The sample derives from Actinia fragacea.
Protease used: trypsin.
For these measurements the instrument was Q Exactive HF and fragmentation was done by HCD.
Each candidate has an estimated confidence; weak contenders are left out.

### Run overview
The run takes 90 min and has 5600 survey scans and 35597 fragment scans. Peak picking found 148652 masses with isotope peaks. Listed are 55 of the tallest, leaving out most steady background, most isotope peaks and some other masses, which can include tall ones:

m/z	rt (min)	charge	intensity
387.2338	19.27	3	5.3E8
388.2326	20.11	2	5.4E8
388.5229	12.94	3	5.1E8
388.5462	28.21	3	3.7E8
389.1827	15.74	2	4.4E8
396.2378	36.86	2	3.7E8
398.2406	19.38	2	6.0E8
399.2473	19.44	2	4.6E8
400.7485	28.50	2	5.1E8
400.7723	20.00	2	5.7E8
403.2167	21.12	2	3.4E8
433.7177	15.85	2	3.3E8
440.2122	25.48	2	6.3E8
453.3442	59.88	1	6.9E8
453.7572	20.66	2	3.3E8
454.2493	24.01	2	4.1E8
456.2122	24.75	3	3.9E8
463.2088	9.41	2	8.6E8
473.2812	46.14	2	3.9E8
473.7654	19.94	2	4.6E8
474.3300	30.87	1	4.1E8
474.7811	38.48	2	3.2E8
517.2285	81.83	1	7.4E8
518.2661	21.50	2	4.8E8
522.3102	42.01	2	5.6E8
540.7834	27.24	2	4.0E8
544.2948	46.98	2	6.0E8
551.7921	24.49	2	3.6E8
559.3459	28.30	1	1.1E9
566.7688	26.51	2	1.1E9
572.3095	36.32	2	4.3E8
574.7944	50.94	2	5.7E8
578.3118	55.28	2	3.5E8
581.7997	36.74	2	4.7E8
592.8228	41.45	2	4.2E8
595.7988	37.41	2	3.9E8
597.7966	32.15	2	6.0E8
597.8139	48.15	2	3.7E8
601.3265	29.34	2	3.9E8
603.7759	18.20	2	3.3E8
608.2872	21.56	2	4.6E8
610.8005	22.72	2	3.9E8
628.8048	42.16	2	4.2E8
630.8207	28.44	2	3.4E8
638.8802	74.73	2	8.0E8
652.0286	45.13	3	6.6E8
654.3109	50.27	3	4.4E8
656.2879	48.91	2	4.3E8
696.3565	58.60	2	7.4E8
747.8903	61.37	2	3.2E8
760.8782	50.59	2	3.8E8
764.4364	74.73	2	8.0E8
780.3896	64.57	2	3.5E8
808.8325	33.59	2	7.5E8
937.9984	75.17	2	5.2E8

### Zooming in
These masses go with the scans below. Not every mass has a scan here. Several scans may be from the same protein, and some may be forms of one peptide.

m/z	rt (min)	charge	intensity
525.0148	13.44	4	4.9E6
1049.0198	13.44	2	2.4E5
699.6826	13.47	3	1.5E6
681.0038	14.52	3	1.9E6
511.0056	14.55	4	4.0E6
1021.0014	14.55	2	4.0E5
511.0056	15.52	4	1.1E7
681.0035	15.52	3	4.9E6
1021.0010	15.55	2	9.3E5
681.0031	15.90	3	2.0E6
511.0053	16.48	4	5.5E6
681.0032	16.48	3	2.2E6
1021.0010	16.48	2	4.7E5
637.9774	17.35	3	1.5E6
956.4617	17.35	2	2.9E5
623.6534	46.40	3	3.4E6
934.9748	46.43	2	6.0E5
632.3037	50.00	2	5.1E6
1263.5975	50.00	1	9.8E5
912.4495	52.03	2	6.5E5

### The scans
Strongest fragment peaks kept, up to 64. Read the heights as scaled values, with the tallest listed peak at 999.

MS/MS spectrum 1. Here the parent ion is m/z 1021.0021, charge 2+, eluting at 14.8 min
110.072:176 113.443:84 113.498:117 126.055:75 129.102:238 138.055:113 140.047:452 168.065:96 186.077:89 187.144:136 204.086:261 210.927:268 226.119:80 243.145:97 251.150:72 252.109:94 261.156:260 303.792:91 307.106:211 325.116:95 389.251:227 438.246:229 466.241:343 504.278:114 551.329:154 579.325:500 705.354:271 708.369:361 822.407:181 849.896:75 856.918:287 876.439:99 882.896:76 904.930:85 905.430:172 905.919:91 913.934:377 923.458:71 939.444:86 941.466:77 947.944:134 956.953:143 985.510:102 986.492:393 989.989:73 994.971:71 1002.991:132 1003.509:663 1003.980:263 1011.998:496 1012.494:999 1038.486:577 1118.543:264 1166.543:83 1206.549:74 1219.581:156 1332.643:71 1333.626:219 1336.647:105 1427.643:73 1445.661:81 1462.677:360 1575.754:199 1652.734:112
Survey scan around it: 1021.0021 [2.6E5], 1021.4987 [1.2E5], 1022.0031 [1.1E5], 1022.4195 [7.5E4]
Call: TINHLENTN(deam)QGLSNDKNK - almost certain, 99%
Matched peaks: immonium H = 110.072, y1-18 = 129.102, a2 = 187.144, y2-18 = 243.145, int. HL = 251.150, int. NH = 252.109, y2 = 261.156, y3 = 389.251, a4 = 438.246, b4 = 466.241, y4 = 504.278, a5 = 551.329, b5 = 579.325, y6 = 705.354, b6 = 708.369, b7 = 822.407, y15^2 = 856.918, y16-18^2 = 904.930, y16-18^2 iso1 = 905.430, y16^2 = 913.934, b8 = 923.458, b17^2 = 947.944, y9-18 = 985.510, y9-17 = 986.492, y9 = 1003.509, prec-18^2 = 1011.998, prec-17^2 = 1012.494, b9 = 1038.486, y10 = 1118.543, b10 = 1166.543, b11-17 = 1206.549, y11 = 1219.581, y12 = 1333.626, b12 = 1336.647, y13-17 = 1445.661, y13 = 1462.677, y14 = 1575.754

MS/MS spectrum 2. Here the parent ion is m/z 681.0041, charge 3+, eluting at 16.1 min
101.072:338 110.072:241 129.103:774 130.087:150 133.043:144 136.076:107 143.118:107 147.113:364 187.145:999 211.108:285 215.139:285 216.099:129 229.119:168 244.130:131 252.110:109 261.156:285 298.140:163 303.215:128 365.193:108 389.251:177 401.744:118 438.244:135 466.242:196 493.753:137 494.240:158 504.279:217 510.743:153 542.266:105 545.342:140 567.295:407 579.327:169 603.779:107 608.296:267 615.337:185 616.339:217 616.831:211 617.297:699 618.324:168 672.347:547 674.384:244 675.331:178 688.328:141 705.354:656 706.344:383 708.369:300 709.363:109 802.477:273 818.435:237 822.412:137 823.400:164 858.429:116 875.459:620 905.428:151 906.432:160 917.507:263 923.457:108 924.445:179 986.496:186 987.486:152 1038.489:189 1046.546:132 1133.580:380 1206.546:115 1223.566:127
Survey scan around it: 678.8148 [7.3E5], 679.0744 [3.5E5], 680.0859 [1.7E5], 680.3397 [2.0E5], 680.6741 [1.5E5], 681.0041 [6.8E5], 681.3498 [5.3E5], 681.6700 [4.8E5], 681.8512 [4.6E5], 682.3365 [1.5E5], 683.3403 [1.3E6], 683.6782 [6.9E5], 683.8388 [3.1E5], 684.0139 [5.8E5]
The same neutral mass as scan 1, at another charge. A modification may sit on another residue here, which would move the fragments between the two sites. Recurring here: scan 1's b4, b5, b6, b9, y2, y3, y4 and y6.
Call: TINHLEN(deam)TNQGLSNDKNK - about even, 55%; else TINHLENTN(deam)QGLSNDKNK - about even, 40%
The doubt is over which residue is modified.
Matched peaks under the best match: immonium Q = 101.072, immonium H = 110.072, y1-18 = 129.103, y1-17 = 130.087, y1 = 147.113, a2 = 187.145, b2 = 215.139, int. TN = 216.099, y2-17 = 244.130, int. NH = 252.110, y2 = 261.156, int. INH = 365.193, y3 = 389.251, a4 = 438.244, b4 = 466.242, y9-17^2 = 493.753, int. NHLE = 494.240, y4 = 504.279, b9-18^2 = 510.743, b5 = 579.327, b11-17^2 = 603.779, y5 = 618.324, prec-17^3 = 675.331, y6-17 = 688.328, y6 = 705.354, b6 = 708.369, y7 = 818.435, b7 = 823.400, y8-17 = 858.429, y8 = 875.459, y16-17^2 = 905.428, b8-18 = 906.432, b8 = 924.445, y9-17 = 986.496, b9 = 1038.489, b11-17 = 1206.546, b11 = 1223.566

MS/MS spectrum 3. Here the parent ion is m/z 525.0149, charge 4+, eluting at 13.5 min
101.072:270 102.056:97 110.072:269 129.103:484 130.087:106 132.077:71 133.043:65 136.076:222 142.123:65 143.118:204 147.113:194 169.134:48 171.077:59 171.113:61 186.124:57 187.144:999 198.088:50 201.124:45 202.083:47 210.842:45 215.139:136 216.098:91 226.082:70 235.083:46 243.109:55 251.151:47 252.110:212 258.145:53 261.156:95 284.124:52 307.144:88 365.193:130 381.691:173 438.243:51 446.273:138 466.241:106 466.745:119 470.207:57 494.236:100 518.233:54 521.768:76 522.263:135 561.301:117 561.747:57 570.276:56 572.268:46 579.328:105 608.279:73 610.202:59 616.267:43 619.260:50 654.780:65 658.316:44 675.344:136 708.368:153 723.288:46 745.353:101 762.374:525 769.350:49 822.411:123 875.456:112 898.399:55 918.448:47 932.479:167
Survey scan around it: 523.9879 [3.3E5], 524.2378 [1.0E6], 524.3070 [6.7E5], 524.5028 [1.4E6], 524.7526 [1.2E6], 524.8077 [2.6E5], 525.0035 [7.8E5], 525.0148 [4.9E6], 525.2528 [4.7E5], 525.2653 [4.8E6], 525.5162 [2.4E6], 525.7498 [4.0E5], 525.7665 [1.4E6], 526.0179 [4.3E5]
Relative to scan 1, the neutral mass is about 56.04 Da heavier. Recurring here: that scan's b4, b5, b6, b7 and y2.
Call: TINHLENTNQGLSNDK(cam)NK - highly likely, 90%
Matched peaks: immonium Q = 101.072, immonium E = 102.056, immonium H = 110.072, y1-18 = 129.103, y1-17 = 130.087, int. GL-28 = 143.118, y1 = 147.113, int. GL = 171.113, a2 = 187.144, int. NT-18 = 198.088, int. LS = 201.124, int. SN = 202.083, b2 = 215.139, int. NT = 216.098, int. NQ = 243.109, int. HL = 251.151, int. NH = 252.110, int. GLS = 258.145, y2 = 261.156, int. INH = 365.193, y6^2 = 381.691, y3 = 446.273, b4 = 466.241, y8^2 = 466.745, int. NHLE = 494.236, y9-18^2 = 521.768, y9-17^2 = 522.263, y4 = 561.301, b5 = 579.328, y5-17 = 658.316, y5 = 675.344, b6 = 708.368, y6-17 = 745.353, y6 = 762.374, b7 = 822.411, y7 = 875.456, y8 = 932.479

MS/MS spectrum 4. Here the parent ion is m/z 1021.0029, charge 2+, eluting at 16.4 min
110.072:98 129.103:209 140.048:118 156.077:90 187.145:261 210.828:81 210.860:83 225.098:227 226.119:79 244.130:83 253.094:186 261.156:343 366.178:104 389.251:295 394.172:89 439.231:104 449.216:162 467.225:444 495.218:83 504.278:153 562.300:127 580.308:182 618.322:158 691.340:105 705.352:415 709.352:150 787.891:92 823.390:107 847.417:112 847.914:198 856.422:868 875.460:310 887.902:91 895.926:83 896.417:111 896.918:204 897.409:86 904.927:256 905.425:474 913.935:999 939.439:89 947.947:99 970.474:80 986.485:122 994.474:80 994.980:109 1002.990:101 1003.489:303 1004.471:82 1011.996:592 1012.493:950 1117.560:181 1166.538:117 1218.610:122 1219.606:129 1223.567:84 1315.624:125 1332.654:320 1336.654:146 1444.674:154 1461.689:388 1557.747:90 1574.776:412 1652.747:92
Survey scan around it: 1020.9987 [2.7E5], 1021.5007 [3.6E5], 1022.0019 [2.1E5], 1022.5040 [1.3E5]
Same precursor as scan 1, but 2 min later. A modification may sit on another residue here, which would move the fragments between the two sites. The peaks in common include scan 1's b10, b12, b17^2, y2, y3, y4, y6 and y16^2.
Call: TIN(deam)HLENTNQGLSNDKNK - almost certain, 99%
Matched peaks: immonium H = 110.072, y1-18 = 129.103, a2 = 187.145, int. N(deam)H-28 = 225.098, y2-17 = 244.130, int. N(deam)H = 253.094, y2 = 261.156, int. IN(deam)H = 366.178, y3 = 389.251, a4 = 439.231, b4-18 = 449.216, b4 = 467.225, int. N(deam)HLE = 495.218, y4 = 504.278, b5-18 = 562.300, b5 = 580.308, y5 = 618.322, b6-18 = 691.340, y6 = 705.352, b6 = 709.352, y14^2 = 787.891, b7 = 823.390, y15-18^2 = 847.417, y15-17^2 = 847.914, y15^2 = 856.422, y8 = 875.460, y16-18^2 = 904.927, y16-17^2 = 905.425, y16^2 = 913.935, b17-17^2 = 939.439, b17^2 = 947.947, y17^2 = 970.474, y9-17 = 986.485, prec-18^2 = 1011.996, prec-17^2 = 1012.493, y10 = 1117.560, b10 = 1166.538, y11 = 1218.610, y11 iso1 = 1219.606, b11 = 1223.567, y12-17 = 1315.624, y12 = 1332.654, b12 = 1336.654, y13-17 = 1444.674, y13 = 1461.689, y14-17 = 1557.747, y14 = 1574.776, b15 = 1652.747

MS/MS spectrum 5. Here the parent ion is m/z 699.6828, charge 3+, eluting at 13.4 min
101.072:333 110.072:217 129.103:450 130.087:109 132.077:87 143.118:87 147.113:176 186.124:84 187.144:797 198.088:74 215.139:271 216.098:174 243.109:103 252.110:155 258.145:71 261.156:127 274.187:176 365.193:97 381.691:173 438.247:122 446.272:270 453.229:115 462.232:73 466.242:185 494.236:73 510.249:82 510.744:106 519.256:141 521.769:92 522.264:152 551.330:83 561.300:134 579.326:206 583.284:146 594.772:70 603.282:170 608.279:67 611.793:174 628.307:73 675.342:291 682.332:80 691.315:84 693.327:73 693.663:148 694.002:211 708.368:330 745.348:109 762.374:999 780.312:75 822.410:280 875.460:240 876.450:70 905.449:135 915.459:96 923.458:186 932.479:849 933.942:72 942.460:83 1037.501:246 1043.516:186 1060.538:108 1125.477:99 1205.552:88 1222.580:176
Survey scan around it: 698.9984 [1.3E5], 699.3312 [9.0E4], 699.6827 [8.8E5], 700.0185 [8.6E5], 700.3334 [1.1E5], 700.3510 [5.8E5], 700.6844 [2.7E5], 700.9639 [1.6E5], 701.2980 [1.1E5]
Same neutral mass as scan 3, in a different charge state and at about the same time. Recurring here: that scan's y2, y3, y4, y5, y6, y6^2, y7 and y8.
Call: TINHLENTNQGLSNDK(cam)NK - highly likely, 90%
Matched peaks: immonium Q = 101.072, immonium H = 110.072, y1-18 = 129.103, y1-17 = 130.087, y1 = 147.113, a2 = 187.144, int. NT-18 = 198.088, b2 = 215.139, int. NT = 216.098, int. NQ = 243.109, int. NH = 252.110, int. GLS = 258.145, y2 = 261.156, int. INH = 365.193, y6^2 = 381.691, a4 = 438.247, y3 = 446.272, b8-18^2 = 453.229, b8^2 = 462.232, b4 = 466.242, int. NHLE = 494.236, b9-18^2 = 510.249, b9-17^2 = 510.744, b9^2 = 519.256, y9-18^2 = 521.769, y9-17^2 = 522.264, a5 = 551.330, y4 = 561.300, b5 = 579.326, b10^2 = 583.284, b11-17^2 = 603.282, b11^2 = 611.793, y16^3 = 628.307, y5 = 675.342, prec-17^3 = 694.002, b6 = 708.368, y6-17 = 745.348, y6 = 762.374, b7 = 822.410, y7 = 875.460, b8-18 = 905.449, y8-17 = 915.459, b8 = 923.458, y8 = 932.479, b9 = 1037.501, y9-17 = 1043.516, y9 = 1060.538, b11-17 = 1205.552, b11 = 1222.580

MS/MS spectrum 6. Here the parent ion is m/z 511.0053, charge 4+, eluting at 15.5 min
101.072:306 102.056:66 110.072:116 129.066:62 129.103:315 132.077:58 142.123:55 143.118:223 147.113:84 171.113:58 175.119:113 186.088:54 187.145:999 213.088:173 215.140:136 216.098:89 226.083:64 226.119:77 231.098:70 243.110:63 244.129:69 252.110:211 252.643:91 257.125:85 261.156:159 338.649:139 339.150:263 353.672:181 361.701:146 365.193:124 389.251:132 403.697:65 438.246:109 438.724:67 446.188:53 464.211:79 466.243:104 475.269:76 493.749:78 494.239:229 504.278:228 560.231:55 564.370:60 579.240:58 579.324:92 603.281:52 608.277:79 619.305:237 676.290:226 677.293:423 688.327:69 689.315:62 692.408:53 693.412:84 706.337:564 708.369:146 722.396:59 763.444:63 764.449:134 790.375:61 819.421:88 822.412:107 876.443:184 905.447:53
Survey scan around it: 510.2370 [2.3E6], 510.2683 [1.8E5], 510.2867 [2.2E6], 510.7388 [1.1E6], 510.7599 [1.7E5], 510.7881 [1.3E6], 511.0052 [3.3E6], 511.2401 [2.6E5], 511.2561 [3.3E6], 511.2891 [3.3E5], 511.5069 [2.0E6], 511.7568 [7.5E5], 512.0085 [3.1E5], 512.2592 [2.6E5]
The same neutral mass as scan 4, in a different charge state. A modification may sit on another residue here, which would move the fragments between the two sites. The peaks in common include scan 4's y2, y3 and y4.
Call: TINHLENTNQGLSN(deam)DKNK - almost certain, 99%
Matched peaks: immonium Q = 101.072, immonium E = 102.056, immonium H = 110.072, y1-18 = 129.103, int. GL-28 = 143.118, y1 = 147.113, int. GL = 171.113, int. QG = 186.088, a2 = 187.145, b2 = 215.140, int. NT = 216.098, int. NQ = 243.110, y2-17 = 244.129, int. NH = 252.110, y4^2 = 252.643, y2 = 261.156, y6^2 = 353.672, int. INH = 365.193, y3 = 389.251, a4 = 438.246, y8^2 = 438.724, int. SN(deam)DK = 446.188, b4 = 466.243, y9-18^2 = 493.749, y9-17^2 = 494.239, y4 = 504.278, b5 = 579.324, b11-17^2 = 603.281, y5 = 619.305, y6-18 = 688.327, y6-17 = 689.315, y6 = 706.337, b6 = 708.369, y7 = 819.421, b7 = 822.412, y8 = 876.443, b8-18 = 905.447

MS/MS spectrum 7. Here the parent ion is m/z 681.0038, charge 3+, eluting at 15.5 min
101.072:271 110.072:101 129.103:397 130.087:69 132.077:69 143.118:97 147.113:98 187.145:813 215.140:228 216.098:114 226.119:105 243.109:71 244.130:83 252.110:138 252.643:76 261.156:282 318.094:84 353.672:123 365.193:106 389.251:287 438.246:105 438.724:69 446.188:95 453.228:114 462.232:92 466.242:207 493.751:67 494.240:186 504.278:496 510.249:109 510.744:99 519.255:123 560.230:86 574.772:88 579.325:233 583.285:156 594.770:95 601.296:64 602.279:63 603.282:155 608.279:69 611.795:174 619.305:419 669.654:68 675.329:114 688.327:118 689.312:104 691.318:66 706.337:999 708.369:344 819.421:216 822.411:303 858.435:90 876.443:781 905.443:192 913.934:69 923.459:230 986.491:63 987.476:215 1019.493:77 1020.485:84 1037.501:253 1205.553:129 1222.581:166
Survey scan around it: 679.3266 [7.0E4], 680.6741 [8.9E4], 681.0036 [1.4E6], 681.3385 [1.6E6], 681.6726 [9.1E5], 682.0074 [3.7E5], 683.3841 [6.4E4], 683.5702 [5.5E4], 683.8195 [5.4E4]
The same neutral mass as scan 1, at another charge. A modification may sit on another residue here, which would move the fragments between the two sites. Shared peaks include that scan's b5, b6, b7, b8, y2, y3, y4 and y16^2.
Call: TINHLENTNQGLSN(deam)DKNK - highly likely, 90%
Matched peaks: immonium Q = 101.072, immonium H = 110.072, y1-18 = 129.103, y1-17 = 130.087, y1 = 147.113, a2 = 187.145, b2 = 215.140, int. NT = 216.098, int. NQ = 243.109, y2-17 = 244.130, int. NH = 252.110, y4^2 = 252.643, y2 = 261.156, int. SN(deam)D = 318.094, y6^2 = 353.672, int. INH = 365.193, y3 = 389.251, a4 = 438.246, y8^2 = 438.724, int. SN(deam)DK = 446.188, b8-18^2 = 453.228, b8^2 = 462.232, b4 = 466.242, y9-18^2 = 493.751, y9-17^2 = 494.240, y4 = 504.278, b9-18^2 = 510.249, b9-17^2 = 510.744, b9^2 = 519.255, b10-17^2 = 574.772, b5 = 579.325, b10^2 = 583.285, y5-18 = 601.296, y5-17 = 602.279, b11-17^2 = 603.282, b11^2 = 611.795, y5 = 619.305, prec-17^3 = 675.329, y6-18 = 688.327, y6-17 = 689.312, y6 = 706.337, b6 = 708.369, y7 = 819.421, b7 = 822.411, y8-18 = 858.435, y8 = 876.443, b8-18 = 905.443, y16^2 = 913.934, b8 = 923.459, y9-18 = 986.491, y9-17 = 987.476, b9-18 = 1019.493, b9-17 = 1020.485, b9 = 1037.501, b11-17 = 1205.553, b11 = 1222.581

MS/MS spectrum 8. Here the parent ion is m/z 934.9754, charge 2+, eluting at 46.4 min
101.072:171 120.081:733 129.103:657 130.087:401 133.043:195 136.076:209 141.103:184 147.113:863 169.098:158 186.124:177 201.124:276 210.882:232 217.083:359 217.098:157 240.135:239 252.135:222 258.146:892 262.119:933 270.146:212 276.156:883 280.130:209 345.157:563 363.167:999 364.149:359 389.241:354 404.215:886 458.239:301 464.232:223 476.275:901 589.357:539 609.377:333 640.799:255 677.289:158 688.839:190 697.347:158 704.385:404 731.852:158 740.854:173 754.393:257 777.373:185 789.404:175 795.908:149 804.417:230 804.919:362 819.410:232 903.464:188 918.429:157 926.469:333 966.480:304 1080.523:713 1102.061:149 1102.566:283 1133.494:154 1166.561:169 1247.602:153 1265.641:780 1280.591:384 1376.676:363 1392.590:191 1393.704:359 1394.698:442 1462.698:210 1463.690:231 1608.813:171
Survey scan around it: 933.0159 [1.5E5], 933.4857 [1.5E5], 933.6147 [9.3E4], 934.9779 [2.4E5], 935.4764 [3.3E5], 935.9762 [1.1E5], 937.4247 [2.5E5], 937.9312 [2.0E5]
Call: FNTLQK(cam)NFDDISIEK - highly likely, 90%
Matched peaks: immonium Q = 101.072, immonium F = 120.081, y1-18 = 129.103, y1-17 = 130.087, y1 = 147.113, int. IS = 201.124, y2-18 = 258.146, b2 = 262.119, y2 = 276.156, b3-18 = 345.157, b3 = 363.167, y3 = 389.241, b4-18 = 458.239, y4 = 476.275, y5 = 589.357, b10^2 = 640.799, b11^2 = 697.347, y6 = 704.385, b12-18^2 = 731.852, b12^2 = 740.854, y13-17^2 = 795.908, y13^2 = 804.417, y13^2 iso1 = 804.919, y7 = 819.410, b7 = 903.464, prec-17^2 = 926.469, y8 = 966.480, y9 = 1080.523, y10 = 1265.641, b10 = 1280.591, y11-17 = 1376.676, y11 = 1393.704, y11 iso1 = 1394.698, b12-18 = 1462.698, b12-17 = 1463.690

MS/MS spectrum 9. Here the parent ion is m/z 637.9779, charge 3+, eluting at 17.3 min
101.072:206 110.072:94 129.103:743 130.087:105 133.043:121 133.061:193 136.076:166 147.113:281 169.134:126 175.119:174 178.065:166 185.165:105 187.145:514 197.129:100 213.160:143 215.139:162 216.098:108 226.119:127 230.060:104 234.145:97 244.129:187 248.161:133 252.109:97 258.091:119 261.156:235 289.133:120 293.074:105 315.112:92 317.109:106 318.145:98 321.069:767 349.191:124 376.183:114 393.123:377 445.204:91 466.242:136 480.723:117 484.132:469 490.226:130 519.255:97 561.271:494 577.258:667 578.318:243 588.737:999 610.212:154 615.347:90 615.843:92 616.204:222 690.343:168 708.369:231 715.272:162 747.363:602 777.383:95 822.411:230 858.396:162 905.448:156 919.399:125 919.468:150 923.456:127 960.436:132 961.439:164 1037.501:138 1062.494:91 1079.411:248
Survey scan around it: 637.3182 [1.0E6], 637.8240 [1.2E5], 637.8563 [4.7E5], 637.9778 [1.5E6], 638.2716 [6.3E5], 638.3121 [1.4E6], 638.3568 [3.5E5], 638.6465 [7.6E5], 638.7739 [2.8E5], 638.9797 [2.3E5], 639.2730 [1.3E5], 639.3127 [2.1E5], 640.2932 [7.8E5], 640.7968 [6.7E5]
Against scan 5, the neutral mass is about 185.11 Da lighter. Recurring here: that scan's b2, b4, b6, b7, b8, b9 and b9^2. Moved by the same mass, divided by the ion's charge: scan 5's y3 to 261.156 (y2 here), y4 to 376.183 (y3 here), y5 to 490.226 (y4 here), y6 to 577.258 (y5 here), y6^2 to 289.133 (y5^2 here).
Call: TINHLENTNQGLSNDKN - almost certain, 99%
Matched peaks: immonium Q = 101.072, immonium H = 110.072, y1 = 133.061, a2 = 187.145, b2-18 = 197.129, b2 = 215.139, y2-17 = 244.129, y2 = 261.156, y5^2 = 289.133, int. SND = 317.109, y3 = 376.183, int. SNDK = 445.204, b4 = 466.242, y4 = 490.226, b9^2 = 519.255, y5 = 577.258, y6 = 690.343, b6 = 708.369, y7 = 747.363, b7 = 822.411, y8-17 = 858.396, b8-18 = 905.448, b8 = 923.456, b9 = 1037.501

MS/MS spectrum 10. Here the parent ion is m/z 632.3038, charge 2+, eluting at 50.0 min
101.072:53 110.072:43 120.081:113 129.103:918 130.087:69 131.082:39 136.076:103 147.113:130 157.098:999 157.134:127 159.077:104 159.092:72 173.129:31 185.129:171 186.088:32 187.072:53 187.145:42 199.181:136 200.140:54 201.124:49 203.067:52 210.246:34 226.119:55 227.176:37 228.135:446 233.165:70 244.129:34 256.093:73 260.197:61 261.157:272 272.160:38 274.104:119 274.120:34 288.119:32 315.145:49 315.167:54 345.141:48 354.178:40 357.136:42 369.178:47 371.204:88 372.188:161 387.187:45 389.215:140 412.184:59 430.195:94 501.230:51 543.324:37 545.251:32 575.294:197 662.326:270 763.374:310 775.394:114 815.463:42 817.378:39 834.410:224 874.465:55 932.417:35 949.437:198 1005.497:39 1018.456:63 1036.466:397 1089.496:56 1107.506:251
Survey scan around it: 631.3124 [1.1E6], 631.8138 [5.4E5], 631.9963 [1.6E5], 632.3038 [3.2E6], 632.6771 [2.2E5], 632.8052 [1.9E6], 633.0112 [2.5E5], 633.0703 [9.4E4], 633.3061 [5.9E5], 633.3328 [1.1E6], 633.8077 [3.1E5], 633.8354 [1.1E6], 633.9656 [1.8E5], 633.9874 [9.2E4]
Call: (carb)-LASDATSWQNK - highly likely, 85%
Matched peaks: immonium Q = 101.072, a1 = 129.103, y1-17 = 130.087, int. AS-28 = 131.082, y1 = 147.113, b1 = 157.098, int. AS = 159.077, immonium W = 159.092, int. DA = 187.072, a2 = 200.140, int. SD = 203.067, b2 = 228.135, y2-17 = 244.129, int. ASD-18 = 256.093, y2 = 261.157, int. ASD = 274.104, int. SW = 274.120, int. DAT = 288.119, int. WQ = 315.145, b3 = 315.167, int. ASDA = 345.141, y3-18 = 371.204, y3-17 = 372.188, y3 = 389.215, b4-18 = 412.184, b4 = 430.195, b5 = 501.230, y10-18^2 = 545.251, y4 = 575.294, y5 = 662.326, y6 = 763.374, y7-17 = 817.378, y7 = 834.410, y8-17 = 932.417, y8 = 949.437, y9-18 = 1018.456, y9 = 1036.466, y10-18 = 1089.496, y10 = 1107.506

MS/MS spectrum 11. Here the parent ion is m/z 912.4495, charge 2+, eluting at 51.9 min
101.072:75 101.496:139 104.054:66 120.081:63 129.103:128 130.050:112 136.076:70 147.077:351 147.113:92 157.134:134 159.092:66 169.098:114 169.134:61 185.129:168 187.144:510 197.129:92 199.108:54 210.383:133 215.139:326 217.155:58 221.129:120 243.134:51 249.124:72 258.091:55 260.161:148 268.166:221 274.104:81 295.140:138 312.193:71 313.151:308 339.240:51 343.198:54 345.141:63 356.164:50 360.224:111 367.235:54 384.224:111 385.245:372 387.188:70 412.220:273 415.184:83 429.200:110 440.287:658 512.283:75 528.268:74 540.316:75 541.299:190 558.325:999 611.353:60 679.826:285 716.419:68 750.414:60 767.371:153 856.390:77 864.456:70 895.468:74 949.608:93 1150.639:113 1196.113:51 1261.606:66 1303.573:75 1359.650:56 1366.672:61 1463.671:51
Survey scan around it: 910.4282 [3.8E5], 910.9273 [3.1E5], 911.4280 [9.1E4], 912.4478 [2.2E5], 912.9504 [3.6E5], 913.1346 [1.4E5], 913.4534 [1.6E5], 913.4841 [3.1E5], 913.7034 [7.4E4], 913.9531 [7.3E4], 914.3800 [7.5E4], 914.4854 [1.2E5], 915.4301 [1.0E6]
Call: LASDATSWQNKFNTLQ - almost certain, 99%
Matched peaks: immonium Q = 101.072, immonium F = 120.081, y1-17 = 130.050, y1 = 147.077, a2 = 157.134, immonium W = 159.092, b2 = 185.129, y2-17 = 243.134, y2 = 260.161, y3-18 = 343.198, b4 = 387.188, y6 = 750.414, y7 = 864.456, y11 = 1366.672

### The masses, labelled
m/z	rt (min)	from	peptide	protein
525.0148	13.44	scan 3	TINHLENTNQGLSNDK(cam)NK	Major antigen-like (A0A6P8ILG1)
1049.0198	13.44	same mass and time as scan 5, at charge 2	TINHLENTNQGLSNDK(cam)NK	Major antigen-like (A0A6P8ILG1)
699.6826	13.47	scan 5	TINHLENTNQGLSNDK(cam)NK	Major antigen-like (A0A6P8ILG1)
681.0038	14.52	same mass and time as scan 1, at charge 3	TINHLENTN(deam)QGLSNDKNK	Major antigen-like (A0A6P8ILG1)
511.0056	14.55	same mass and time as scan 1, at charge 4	TINHLENTN(deam)QGLSNDKNK	Major antigen-like (A0A6P8ILG1)
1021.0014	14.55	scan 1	TINHLENTN(deam)QGLSNDKNK	Major antigen-like (A0A6P8ILG1)
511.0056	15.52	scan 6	TINHLENTNQGLSN(deam)DKNK	Major antigen-like (A0A6P8ILG1)
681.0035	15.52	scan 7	TINHLENTNQGLSN(deam)DKNK	Major antigen-like (A0A6P8ILG1)
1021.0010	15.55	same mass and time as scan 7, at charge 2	TINHLENTNQGLSN(deam)DKNK	Major antigen-like (A0A6P8ILG1)
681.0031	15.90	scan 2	TINHLEN(deam)TNQGLSNDKNK (site uncertain)	Major antigen-like (A0A6P8ILG1)
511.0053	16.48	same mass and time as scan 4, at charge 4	TIN(deam)HLENTNQGLSNDKNK	Major antigen-like (A0A6P8ILG1)
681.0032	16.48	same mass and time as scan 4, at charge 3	TIN(deam)HLENTNQGLSNDKNK	Major antigen-like (A0A6P8ILG1)
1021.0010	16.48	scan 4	TIN(deam)HLENTNQGLSNDKNK	Major antigen-like (A0A6P8ILG1)
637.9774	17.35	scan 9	TINHLENTNQGLSNDKN	Major antigen-like (A0A6P8ILG1)
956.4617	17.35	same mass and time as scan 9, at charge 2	TINHLENTNQGLSNDKN	Major antigen-like (A0A6P8ILG1)
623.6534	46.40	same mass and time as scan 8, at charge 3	FNTLQK(cam)NFDDISIEK	Major antigen-like (A0A6P8ILG1)
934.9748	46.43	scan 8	FNTLQK(cam)NFDDISIEK	Major antigen-like (A0A6P8ILG1)
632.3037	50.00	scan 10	(carb)-LASDATSWQNK	Major antigen-like (A0A6P8ILG1)
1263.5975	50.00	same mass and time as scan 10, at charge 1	(carb)-LASDATSWQNK	Major antigen-like (A0A6P8ILG1)
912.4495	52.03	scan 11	LASDATSWQNKFNTLQ	Major antigen-like (A0A6P8ILG1)

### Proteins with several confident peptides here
- Scans 1, 2, 3, 4, 5, 6, 7, 8, 9, 10 and 11: 5 peptides of Major antigen-like (LOC116302485, A0A6P8ILG1, Actinia tenebrosa). These scans cover residues 2422-2447 and 2460-2477 of its 2835 residues.